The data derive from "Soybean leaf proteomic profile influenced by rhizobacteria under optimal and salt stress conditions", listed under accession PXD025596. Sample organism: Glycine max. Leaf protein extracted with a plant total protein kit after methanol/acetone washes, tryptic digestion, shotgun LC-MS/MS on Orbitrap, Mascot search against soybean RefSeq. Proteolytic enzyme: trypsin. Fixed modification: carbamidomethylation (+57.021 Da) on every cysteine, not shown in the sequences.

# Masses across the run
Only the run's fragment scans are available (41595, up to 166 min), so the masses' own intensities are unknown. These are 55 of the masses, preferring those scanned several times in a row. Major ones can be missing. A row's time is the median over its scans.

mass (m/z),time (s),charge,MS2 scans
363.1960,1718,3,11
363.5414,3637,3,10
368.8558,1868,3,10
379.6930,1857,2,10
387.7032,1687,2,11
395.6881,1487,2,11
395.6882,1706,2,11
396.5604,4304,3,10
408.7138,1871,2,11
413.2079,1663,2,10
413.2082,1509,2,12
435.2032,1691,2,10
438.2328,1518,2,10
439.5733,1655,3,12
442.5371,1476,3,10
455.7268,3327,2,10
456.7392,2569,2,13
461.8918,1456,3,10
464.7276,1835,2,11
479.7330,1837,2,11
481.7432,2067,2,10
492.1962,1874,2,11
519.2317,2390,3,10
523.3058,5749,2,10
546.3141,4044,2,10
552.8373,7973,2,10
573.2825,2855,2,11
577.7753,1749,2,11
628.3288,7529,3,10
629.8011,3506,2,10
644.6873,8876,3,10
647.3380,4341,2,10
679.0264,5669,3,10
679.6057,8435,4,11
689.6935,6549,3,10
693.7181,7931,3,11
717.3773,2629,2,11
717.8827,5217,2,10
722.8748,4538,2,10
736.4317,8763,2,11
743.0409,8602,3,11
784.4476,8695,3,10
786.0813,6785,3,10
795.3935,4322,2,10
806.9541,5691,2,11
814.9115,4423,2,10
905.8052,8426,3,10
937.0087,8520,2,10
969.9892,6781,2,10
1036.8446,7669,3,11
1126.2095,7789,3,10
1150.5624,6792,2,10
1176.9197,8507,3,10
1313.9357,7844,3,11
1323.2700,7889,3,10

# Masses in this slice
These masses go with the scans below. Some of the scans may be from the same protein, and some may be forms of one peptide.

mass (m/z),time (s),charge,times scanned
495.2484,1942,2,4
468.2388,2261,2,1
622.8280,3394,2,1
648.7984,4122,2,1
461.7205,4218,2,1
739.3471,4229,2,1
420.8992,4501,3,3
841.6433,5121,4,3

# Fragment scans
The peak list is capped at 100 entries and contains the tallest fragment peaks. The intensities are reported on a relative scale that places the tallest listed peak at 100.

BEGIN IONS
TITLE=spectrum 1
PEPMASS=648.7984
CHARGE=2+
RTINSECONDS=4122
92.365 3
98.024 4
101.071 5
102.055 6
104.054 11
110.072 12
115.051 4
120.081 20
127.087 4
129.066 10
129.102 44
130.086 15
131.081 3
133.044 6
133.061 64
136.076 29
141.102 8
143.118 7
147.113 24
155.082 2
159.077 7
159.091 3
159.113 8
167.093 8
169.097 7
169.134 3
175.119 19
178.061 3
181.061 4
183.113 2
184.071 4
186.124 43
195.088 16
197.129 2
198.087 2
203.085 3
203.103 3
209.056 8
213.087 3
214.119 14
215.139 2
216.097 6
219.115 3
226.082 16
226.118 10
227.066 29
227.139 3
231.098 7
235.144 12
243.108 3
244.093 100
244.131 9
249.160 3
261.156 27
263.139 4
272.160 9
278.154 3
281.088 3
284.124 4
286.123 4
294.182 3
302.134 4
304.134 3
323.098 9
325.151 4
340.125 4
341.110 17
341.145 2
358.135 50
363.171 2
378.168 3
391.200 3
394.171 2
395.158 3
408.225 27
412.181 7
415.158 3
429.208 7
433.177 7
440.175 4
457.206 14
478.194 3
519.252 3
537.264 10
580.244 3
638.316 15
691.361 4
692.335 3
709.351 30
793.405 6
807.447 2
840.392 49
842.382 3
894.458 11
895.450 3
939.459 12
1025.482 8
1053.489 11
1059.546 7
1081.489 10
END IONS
ID: DQNVMATEFNK [firm]
Ions assigned: {"244.093": "b2", "358.135": "b3", "840.392": "y7", "129.102": "y1-H2O", "186.124": "internal-NV-CO", "709.351": "y6", "227.066": "b2-NH3", "261.156": "y2", "408.225": "y3", "147.113": "y1", "120.081": "F immonium", "341.110": "b3-NH3", "226.082": "b2-H2O", "638.316": "y5", "130.086": "y1-NH3", "457.206": "b4", "214.119": "internal-NV", "939.459": "y8", "104.054": "M immonium", "537.264": "y4", "244.131": "y2-NH3", "429.208": "a4", "231.098": "internal-TE", "433.177": "internal-MATE", "412.181": "y7-NH3(2+)", "102.055": "E immonium", "216.097": "a2", "101.071": "Q immonium", "302.134": "internal-ATE", "340.125": "b3-H2O", "440.175": "b4-NH3", "284.124": "internal-ATE-H2O", "286.123": "internal-MAT-H2O", "391.200": "y3-NH3", "304.134": "internal-MAT", "203.085": "internal-MA", "243.108": "internal-QN", "378.168": "internal-TEF", "213.087": "internal-TE-H2O", "519.252": "y4-H2O", "203.103": "internal-TE-CO"}

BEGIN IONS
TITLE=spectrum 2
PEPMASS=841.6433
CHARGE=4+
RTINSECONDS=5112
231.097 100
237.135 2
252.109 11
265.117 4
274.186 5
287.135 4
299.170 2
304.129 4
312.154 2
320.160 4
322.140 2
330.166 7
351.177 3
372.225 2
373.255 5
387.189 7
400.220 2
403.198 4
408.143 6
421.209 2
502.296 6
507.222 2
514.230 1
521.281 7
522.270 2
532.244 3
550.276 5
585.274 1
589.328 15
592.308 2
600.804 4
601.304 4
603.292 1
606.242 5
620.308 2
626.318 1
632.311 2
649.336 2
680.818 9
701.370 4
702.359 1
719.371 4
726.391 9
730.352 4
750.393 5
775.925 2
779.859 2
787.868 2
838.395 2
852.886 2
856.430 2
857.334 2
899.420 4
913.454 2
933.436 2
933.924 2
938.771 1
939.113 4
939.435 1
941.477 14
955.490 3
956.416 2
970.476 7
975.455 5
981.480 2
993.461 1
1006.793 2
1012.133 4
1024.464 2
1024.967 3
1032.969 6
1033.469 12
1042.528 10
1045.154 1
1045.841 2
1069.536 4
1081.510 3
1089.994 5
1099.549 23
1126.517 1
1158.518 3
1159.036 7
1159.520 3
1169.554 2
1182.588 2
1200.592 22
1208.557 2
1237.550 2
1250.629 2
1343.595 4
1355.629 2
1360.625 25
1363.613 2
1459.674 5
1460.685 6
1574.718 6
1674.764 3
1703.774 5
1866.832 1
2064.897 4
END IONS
ID: TEVGYTQGLVHNPTYEDVCTGTTNHSEVVR [firm]
Ions assigned: {"231.097": "b2", "1360.625": "y12", "1099.549": "y10", "1200.592": "y11", "589.328": "y5", "941.477": "y8", "1033.469": "y18(2+) 13C", "252.109": "internal-HN", "1042.528": "y9", "726.391": "y6", "680.818": "y12(2+)", "330.166": "b3", "387.189": "b4", "1574.718": "y14", "502.296": "y4", "1460.685": "y13 13C", "408.143": "internal-YED", "1032.969": "y18(2+)", "606.242": "internal-PTYED", "1089.994": "y19(2+)", "550.276": "y10(2+)", "373.255": "y3", "1459.674": "y13", "1703.774": "y15", "274.186": "y2", "730.352": "y13(2+)", "601.304": "y11(2+) 13C", "265.117": "internal-YT", "939.113": "y25(3+) 13C", "287.135": "internal-TQG", "600.804": "y11(2+)", "304.129": "internal-GYT-H2O", "1012.133": "y27(3+)", "320.160": "internal-VGY", "1343.595": "y12-NH3", "2064.897": "y18", "351.177": "internal-VHN", "532.244": "b5-H2O", "1158.518": "y20(2+)", "1024.967": "y18-NH3(2+) 13C", "787.868": "y14(2+)", "933.924": "y16(2+)", "421.209": "internal-VGYT", "1024.464": "y18-NH3(2+)", "400.220": "internal-TQGL", "322.140": "internal-GYT", "1182.588": "y11-H2O", "237.135": "internal-VH", "299.170": "internal-QGL", "312.154": "b3-H2O", "938.771": "y25(3+)", "1866.832": "y16", "1045.154": "y28(3+)", "993.461": "b18-H2O(2+)"}

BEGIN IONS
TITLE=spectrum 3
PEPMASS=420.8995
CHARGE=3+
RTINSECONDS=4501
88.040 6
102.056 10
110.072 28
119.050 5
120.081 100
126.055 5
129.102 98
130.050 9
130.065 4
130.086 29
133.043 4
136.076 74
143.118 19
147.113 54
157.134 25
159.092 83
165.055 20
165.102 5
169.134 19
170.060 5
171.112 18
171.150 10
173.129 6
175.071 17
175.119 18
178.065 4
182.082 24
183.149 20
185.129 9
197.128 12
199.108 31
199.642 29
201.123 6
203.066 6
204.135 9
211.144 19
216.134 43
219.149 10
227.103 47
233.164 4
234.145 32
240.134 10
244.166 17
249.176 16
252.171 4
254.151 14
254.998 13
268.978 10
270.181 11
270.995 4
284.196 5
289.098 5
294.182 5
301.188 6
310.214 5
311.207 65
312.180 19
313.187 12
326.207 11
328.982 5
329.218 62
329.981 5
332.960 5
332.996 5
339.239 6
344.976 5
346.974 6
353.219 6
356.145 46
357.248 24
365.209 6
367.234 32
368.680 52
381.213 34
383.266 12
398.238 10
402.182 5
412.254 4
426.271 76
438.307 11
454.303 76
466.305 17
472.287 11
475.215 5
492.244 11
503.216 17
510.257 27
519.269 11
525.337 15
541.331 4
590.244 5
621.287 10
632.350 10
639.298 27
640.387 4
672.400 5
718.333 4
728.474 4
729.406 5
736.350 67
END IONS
ID: SKLPVPEEFSK [firm]
Ions assigned: {"120.081": "F immonium", "129.102": "y1-H2O", "426.271": "b4", "736.350": "y6", "311.207": "b3-H2O", "329.218": "b3", "147.113": "y1", "368.680": "y6(2+)", "356.145": "internal-PEE", "216.134": "b2", "381.213": "y3", "234.145": "y2", "199.108": "b2-NH3", "130.086": "y1-NH3", "510.257": "y4", "639.298": "y5", "503.216": "internal-PEEF", "525.337": "b5", "492.244": "y4-H2O", "438.307": "internal-KLPV", "621.287": "y5-H2O", "102.056": "E immonium", "339.239": "internal-KLP", "294.182": "internal-PVP", "310.214": "internal-LPV", "590.244": "internal-PEEFS"}

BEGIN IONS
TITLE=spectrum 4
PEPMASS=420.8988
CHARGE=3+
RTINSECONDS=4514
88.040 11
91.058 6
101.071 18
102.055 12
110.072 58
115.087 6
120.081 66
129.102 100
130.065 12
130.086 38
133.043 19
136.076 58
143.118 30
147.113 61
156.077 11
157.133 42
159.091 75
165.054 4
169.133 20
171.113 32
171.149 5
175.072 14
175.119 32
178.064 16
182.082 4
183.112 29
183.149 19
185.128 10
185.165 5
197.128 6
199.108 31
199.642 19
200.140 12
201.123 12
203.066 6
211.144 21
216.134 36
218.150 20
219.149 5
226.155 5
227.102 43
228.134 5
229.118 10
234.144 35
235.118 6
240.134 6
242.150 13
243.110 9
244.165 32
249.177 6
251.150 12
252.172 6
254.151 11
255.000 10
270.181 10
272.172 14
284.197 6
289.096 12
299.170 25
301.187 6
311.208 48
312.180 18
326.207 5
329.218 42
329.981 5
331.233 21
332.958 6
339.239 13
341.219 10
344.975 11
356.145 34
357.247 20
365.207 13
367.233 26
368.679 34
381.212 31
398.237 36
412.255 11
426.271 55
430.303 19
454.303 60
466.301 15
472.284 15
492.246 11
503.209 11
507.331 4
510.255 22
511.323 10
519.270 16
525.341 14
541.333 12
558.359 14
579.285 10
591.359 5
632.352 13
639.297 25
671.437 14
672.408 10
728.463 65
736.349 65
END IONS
Same precursor as scan 3 and at about the same time. Shared peaks include scan 3's b5, y1, y2, y3, y4, y5, y6 and y6(2+).
ID: SKLPVPEEFSK [firm]
Ions assigned: {"129.102": "y1-H2O", "120.081": "F immonium", "736.349": "y6", "147.113": "y1", "426.271": "b4", "311.208": "b3-H2O", "329.218": "b3", "130.086": "y1-NH3", "216.134": "b2", "234.144": "y2", "368.679": "y6(2+)", "356.145": "internal-PEE", "199.108": "b2-NH3", "381.212": "y3", "639.297": "y5", "510.255": "y4", "525.341": "b5", "339.239": "internal-KLP", "102.055": "E immonium", "503.209": "internal-PEEF", "492.246": "y4-H2O", "507.331": "b5-H2O"}

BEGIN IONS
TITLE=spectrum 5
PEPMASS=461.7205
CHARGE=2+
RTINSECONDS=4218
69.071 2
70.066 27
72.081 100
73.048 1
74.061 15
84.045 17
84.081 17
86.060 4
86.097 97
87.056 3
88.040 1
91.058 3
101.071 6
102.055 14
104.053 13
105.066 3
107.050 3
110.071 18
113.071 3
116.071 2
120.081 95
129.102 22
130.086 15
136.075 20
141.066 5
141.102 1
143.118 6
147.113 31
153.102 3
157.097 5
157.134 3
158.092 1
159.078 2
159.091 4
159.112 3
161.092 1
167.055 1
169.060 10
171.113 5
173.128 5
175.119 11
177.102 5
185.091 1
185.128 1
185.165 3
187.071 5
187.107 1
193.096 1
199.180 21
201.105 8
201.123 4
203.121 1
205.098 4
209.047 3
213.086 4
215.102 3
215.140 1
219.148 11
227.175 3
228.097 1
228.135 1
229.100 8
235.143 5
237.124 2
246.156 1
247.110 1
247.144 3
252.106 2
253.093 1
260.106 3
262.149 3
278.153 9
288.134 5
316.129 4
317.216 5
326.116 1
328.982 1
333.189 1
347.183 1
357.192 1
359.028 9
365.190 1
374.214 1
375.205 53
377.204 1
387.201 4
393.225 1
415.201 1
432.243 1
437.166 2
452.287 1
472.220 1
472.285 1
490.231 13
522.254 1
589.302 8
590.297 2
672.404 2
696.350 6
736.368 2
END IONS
ID: EGFVDPMK [firm]
Ions assigned: {"72.081": "V immonium", "120.081": "F immonium", "375.205": "y3", "147.113": "y1", "70.066": "P immonium", "129.102": "y1-H2O", "84.045": "E-H2O immonium", "84.081": "K-NH3 immonium", "130.086": "y1-NH3", "102.055": "a1", "490.231": "y4", "104.053": "M immonium", "219.148": "internal-FV-CO", "169.060": "b2-H2O", "278.153": "y2", "201.105": "internal-PM-CO", "589.302": "y5", "229.100": "internal-PM", "187.071": "b2", "177.102": "internal-GF-CO", "213.086": "internal-DP", "205.098": "internal-GF", "316.129": "b3-H2O", "247.144": "internal-FV", "215.102": "internal-VD", "159.078": "a2", "736.368": "y6", "187.107": "internal-VD-CO", "357.192": "y3-H2O", "472.220": "y4-H2O", "88.040": "D immonium", "185.091": "internal-DP-CO", "415.201": "b4-H2O"}

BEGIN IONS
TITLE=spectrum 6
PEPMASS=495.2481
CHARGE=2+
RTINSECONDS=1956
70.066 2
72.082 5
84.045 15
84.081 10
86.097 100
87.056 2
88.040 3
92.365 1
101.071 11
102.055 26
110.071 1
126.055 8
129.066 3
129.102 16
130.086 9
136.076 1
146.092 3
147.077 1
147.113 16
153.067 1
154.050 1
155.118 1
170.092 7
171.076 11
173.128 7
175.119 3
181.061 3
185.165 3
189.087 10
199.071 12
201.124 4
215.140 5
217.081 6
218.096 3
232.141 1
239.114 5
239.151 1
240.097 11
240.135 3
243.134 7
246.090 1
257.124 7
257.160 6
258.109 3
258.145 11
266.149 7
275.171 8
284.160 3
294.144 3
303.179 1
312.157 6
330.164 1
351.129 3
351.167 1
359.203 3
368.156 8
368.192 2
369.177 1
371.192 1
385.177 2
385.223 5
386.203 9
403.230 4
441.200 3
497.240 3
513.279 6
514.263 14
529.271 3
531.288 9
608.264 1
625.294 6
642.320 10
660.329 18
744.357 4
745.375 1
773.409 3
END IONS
ID: ESLEQQQK [firm]
Ions assigned: {"86.097": "L/I immonium", "102.055": "a1", "660.329": "y5", "147.113": "y1", "129.102": "y1-H2O", "84.045": "E-H2O immonium", "514.263": "y4-NH3", "199.071": "b2-H2O", "258.145": "y2-NH3", "240.097": "internal-EQ-H2O", "101.071": "Q immonium", "642.320": "y5-H2O", "189.087": "a2", "84.081": "K-NH3 immonium", "130.086": "y1-NH3", "386.203": "y3-NH3", "531.288": "y4", "275.171": "y2", "266.149": "y4(2+)", "173.128": "internal-SL-CO", "257.124": "internal-QQ", "243.134": "internal-LE", "513.279": "y4-H2O", "257.160": "y2-H2O", "217.081": "b2", "312.157": "b3-H2O", "215.140": "internal-LE-CO", "403.230": "y3", "201.124": "internal-SL", "773.409": "y6", "258.109": "internal-EQ", "441.200": "b4-H2O", "330.164": "b3", "371.192": "internal-LEQ"}

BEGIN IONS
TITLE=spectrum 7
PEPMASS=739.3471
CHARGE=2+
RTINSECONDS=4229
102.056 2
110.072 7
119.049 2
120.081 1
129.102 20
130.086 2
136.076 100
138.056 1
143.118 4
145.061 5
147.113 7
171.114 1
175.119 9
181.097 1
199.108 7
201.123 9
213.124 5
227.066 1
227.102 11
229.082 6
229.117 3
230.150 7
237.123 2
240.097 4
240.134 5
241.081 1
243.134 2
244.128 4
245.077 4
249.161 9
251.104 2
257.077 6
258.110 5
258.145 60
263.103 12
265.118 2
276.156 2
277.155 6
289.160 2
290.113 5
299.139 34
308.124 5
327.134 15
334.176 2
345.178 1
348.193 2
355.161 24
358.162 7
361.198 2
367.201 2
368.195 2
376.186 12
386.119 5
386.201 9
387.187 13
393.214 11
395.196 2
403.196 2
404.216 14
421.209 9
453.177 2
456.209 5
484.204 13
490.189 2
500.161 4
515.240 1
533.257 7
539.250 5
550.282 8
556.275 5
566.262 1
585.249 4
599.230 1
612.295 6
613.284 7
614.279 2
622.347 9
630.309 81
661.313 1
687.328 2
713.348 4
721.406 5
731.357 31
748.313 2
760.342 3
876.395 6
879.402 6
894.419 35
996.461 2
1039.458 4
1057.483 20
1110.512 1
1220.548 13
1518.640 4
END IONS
ID: SGIYYYTPEQEK [firm]
Ions assigned: {"136.076": "Y immonium", "630.309": "y5", "258.145": "b3", "894.419": "y7", "299.139": "internal-YY-CO", "731.357": "y6", "355.161": "internal-PEQ", "1057.483": "y8", "129.102": "y1-H2O", "327.134": "internal-YY", "404.216": "y3", "387.187": "y3-NH3", "484.204": "internal-PEQE", "1220.548": "y9", "393.214": "a4", "227.102": "internal-PE", "249.161": "internal-IY-CO", "421.209": "b4", "386.201": "y3-H2O", "147.113": "y1", "230.150": "a3", "533.257": "y4", "613.284": "y5-NH3", "199.108": "internal-TP", "277.155": "internal-IY", "612.295": "y5-H2O", "456.209": "internal-TPEQ", "145.061": "b2", "258.110": "internal-EQ", "240.134": "b3-H2O", "713.348": "y6-H2O", "240.097": "internal-EQ-H2O", "143.118": "internal-GI-CO", "102.056": "E immonium", "130.086": "y1-NH3", "265.118": "internal-YT", "334.176": "internal-GIY", "237.123": "internal-YT-CO", "403.196": "b4-H2O", "276.156": "y2", "171.114": "internal-GI", "181.097": "internal-TP-H2O", "566.262": "b5-H2O"}

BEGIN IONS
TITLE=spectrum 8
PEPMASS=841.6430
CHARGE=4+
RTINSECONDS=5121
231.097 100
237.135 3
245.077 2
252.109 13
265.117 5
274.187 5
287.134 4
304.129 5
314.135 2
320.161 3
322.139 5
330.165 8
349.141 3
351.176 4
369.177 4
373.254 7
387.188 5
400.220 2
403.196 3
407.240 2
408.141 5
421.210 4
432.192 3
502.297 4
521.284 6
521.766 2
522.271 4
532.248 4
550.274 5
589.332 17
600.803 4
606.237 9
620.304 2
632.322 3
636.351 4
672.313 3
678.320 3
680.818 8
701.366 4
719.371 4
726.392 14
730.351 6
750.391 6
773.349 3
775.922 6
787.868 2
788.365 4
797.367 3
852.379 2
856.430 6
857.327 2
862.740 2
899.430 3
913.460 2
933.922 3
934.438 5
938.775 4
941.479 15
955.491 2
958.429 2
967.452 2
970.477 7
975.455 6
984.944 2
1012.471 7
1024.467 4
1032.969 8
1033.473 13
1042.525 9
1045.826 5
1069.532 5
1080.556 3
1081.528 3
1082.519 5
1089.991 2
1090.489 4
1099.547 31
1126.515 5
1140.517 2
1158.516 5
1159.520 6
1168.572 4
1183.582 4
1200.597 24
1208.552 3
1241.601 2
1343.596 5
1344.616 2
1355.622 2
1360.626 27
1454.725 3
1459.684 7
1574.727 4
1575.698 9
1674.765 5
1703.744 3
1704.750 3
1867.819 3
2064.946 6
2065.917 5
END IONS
The same precursor as scan 2 and at about the same time. Recurring here: scan 2's y14, y14(2+), y15, y16(2+), y18(2+), y19(2+), y20(2+) and y25(3+).
ID: TEVGYTQGLVHNPTYEDVCTGTTNHSEVVR [firm]
Ions assigned: {"231.097": "b2", "1099.547": "y10", "1360.626": "y12", "1200.597": "y11", "589.332": "y5", "941.479": "y8", "726.392": "y6", "252.109": "internal-HN", "1033.473": "y18(2+) 13C", "606.237": "internal-PTYED", "1042.525": "y9", "1032.969": "y18(2+)", "330.165": "b3", "680.818": "y12(2+)", "1459.684": "y13", "373.254": "y3", "730.351": "y13(2+)", "2064.946": "y18", "1158.516": "y20(2+)", "274.187": "y2", "265.117": "internal-YT", "387.188": "b4", "408.141": "internal-YED", "322.139": "internal-GYT", "1343.596": "y12-NH3", "304.129": "internal-GYT-H2O", "1082.519": "y10-NH3", "550.274": "y10(2+)", "600.803": "y11(2+)", "1574.727": "y14", "1024.467": "y18-NH3(2+)", "1168.572": "b11-NH3", "421.210": "internal-VGYT", "287.134": "internal-TQG", "369.177": "b4-H2O", "351.176": "internal-VHN", "532.248": "b5-H2O", "938.775": "y25(3+)", "502.297": "y4", "1183.582": "y11-NH3", "1704.750": "y15 13C", "320.161": "internal-VGY", "237.135": "internal-VH", "672.313": "y12-NH3(2+)", "1703.744": "y15", "1081.528": "y10-H2O", "933.922": "y16(2+)", "245.077": "internal-ED", "407.240": "internal-GLVH", "852.379": "y15(2+)", "787.868": "y14(2+)", "521.766": "y9(2+)", "400.220": "internal-TQGL", "1089.991": "y19(2+)"}

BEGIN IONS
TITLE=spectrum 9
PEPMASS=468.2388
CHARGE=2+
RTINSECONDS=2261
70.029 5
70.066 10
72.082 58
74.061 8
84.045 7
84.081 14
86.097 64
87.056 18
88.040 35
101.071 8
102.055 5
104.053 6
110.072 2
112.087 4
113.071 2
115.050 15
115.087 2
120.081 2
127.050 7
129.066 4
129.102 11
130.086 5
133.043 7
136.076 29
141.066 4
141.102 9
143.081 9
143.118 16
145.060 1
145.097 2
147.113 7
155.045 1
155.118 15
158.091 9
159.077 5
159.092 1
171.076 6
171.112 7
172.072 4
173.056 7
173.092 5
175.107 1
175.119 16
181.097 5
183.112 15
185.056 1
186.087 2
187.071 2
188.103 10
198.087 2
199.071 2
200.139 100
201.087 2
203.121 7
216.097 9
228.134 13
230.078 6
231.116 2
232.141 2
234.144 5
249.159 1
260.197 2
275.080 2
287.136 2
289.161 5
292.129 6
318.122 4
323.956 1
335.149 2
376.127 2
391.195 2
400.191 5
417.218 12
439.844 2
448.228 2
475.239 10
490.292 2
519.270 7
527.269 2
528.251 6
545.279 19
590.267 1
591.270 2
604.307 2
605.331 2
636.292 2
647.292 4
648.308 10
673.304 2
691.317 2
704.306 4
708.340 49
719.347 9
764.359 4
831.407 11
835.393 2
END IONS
ID: NIYQQGGR [firm]
Ions assigned: {"200.139": "a2", "86.097": "L/I immonium", "708.340": "y6", "136.076": "Y immonium", "545.279": "y5", "87.056": "a1", "175.119": "y1", "228.134": "b2", "417.218": "y4", "158.091": "y1-NH3", "101.071": "Q immonium", "84.045": "Q-NH3 immonium", "292.129": "internal-YQ", "528.251": "y5-NH3", "289.161": "y3", "400.191": "y4-NH3", "112.087": "R-NH3 immonium", "186.087": "internal-QG", "391.195": "b3", "232.141": "y2", "691.317": "y6-NH3"}
Probably co-isolated: GGDGGDGGWR (2+, m/z 467.19): b2 115.050, b3 230.078, y4 475.239, y5 590.267, y6 647.292, y7 704.306

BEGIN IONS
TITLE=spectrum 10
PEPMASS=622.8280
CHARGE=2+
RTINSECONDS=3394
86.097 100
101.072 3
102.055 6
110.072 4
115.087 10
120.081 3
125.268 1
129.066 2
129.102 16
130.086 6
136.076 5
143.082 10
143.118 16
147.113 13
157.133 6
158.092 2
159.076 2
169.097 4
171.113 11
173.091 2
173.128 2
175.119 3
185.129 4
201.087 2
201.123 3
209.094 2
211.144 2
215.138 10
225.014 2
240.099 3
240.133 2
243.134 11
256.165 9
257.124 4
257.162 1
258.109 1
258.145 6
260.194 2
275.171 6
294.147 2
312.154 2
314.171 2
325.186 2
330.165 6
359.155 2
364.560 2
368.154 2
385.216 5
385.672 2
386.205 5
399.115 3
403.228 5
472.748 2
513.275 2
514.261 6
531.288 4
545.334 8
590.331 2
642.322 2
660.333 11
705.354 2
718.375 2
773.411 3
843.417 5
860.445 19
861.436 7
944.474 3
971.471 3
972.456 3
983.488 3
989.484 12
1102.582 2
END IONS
Against scan 6, the neutral mass is about 255.16 Da heavier. Recurring here: that scan's y1, y2, y3, y4, y5 and y6.
ID: AAIESLEQQQK [firm]
Ions assigned: {"86.097": "L/I immonium", "860.445": "y7", "129.102": "y1-H2O", "147.113": "y1", "989.484": "y8", "243.134": "internal-IE", "660.333": "y5", "215.138": "internal-IE-CO", "115.087": "a2", "143.082": "b2", "256.165": "b3", "102.055": "E immonium", "157.133": "internal-AI-CO", "130.086": "y1-NH3", "275.171": "y2", "258.145": "y2-NH3", "514.261": "y4-NH3", "330.165": "internal-IES", "386.205": "y3-NH3", "403.228": "y3", "385.216": "y3-H2O", "843.417": "y7-NH3", "185.129": "internal-AI", "257.124": "internal-QQ", "531.288": "y4", "773.411": "y6", "971.471": "y8-H2O", "240.099": "internal-EQ-H2O", "972.456": "y8-NH3", "101.072": "Q immonium", "201.123": "internal-SL", "314.171": "internal-AIE", "312.154": "internal-IES-H2O", "1102.582": "y9", "513.275": "y4-H2O", "642.322": "y5-H2O", "173.128": "internal-SL-CO", "258.109": "internal-EQ", "257.162": "y2-H2O"}

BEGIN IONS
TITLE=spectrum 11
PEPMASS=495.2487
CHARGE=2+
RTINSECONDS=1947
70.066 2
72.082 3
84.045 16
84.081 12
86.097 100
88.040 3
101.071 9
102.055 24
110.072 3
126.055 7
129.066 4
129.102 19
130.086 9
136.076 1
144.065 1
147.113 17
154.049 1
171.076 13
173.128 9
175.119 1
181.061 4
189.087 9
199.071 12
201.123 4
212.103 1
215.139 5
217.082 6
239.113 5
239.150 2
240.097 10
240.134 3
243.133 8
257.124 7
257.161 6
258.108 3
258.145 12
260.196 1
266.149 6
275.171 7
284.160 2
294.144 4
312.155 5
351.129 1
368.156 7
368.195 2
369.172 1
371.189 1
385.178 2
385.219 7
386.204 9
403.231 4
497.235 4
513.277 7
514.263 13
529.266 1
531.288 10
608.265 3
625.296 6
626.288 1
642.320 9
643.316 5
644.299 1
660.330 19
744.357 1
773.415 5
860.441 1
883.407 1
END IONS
The same precursor as scan 6 and at about the same time. Shared peaks include scan 6's b2, y1, y2, y3, y4, y4(2+), y5 and y6.
ID: ESLEQQQK [firm]
Ions assigned: {"86.097": "L/I immonium", "102.055": "a1", "660.330": "y5", "129.102": "y1-H2O", "147.113": "y1", "84.045": "E-H2O immonium", "514.263": "y4-NH3", "84.081": "K-NH3 immonium", "258.145": "y2-NH3", "199.071": "b2-H2O", "531.288": "y4", "240.097": "internal-EQ-H2O", "101.071": "Q immonium", "130.086": "y1-NH3", "386.204": "y3-NH3", "189.087": "a2", "173.128": "internal-SL-CO", "642.320": "y5-H2O", "243.133": "internal-LE", "513.277": "y4-H2O", "275.171": "y2", "257.124": "internal-QQ", "385.219": "y3-H2O", "257.161": "y2-H2O", "217.082": "b2", "266.149": "y4(2+)", "215.139": "internal-LE-CO", "773.415": "y6", "312.155": "b3-H2O", "403.231": "y3", "201.123": "internal-SL", "258.108": "internal-EQ", "860.441": "y7", "371.189": "internal-LEQ"}

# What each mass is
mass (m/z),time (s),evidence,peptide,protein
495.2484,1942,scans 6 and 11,ESLEQQQK,peptide-methionine (S)-S-oxide reductase (I1M6R8)
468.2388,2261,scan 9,NIYQQGGR,Alpha-L-fucosidase (A0A0R0FW44)
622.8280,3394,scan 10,AAIESLEQQQK,a variant or close relative of peptide-methionine (S)-S-oxide reductase (I1M6R8)
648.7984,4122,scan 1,DQNVMATEFNK,Alpha-L-fucosidase (A0A0R0FW44)
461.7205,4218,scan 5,EGFVDPMK,Alpha-L-fucosidase (A0A0R0FW44)
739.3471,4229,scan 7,SGIYYYTPEQEK,peptide-methionine (S)-S-oxide reductase (I1M6R8)
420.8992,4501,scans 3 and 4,SKLPVPEEFSK,Alpha-L-fucosidase (A0A0R0FW44)
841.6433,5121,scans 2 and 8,TEVGYTQGLVHNPTYEDVCTGTTNHSEVVR,peptide-methionine (S)-S-oxide reductase (I1M6R8)

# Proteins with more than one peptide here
- Scans 1, 3, 4, 5 and 9: 4 peptides of Alpha-L-fucosidase (LOC100805853, A0A0R0FW44). These scans cover residues 159-169, 210-217, 253-263 and 300-307 of its 382 residues.
- Scans 2, 6, 7, 8, 10 and 11: 4 peptides of peptide-methionine (S)-S-oxide reductase (LOC100804748, I1M6R8) or of its close relatives.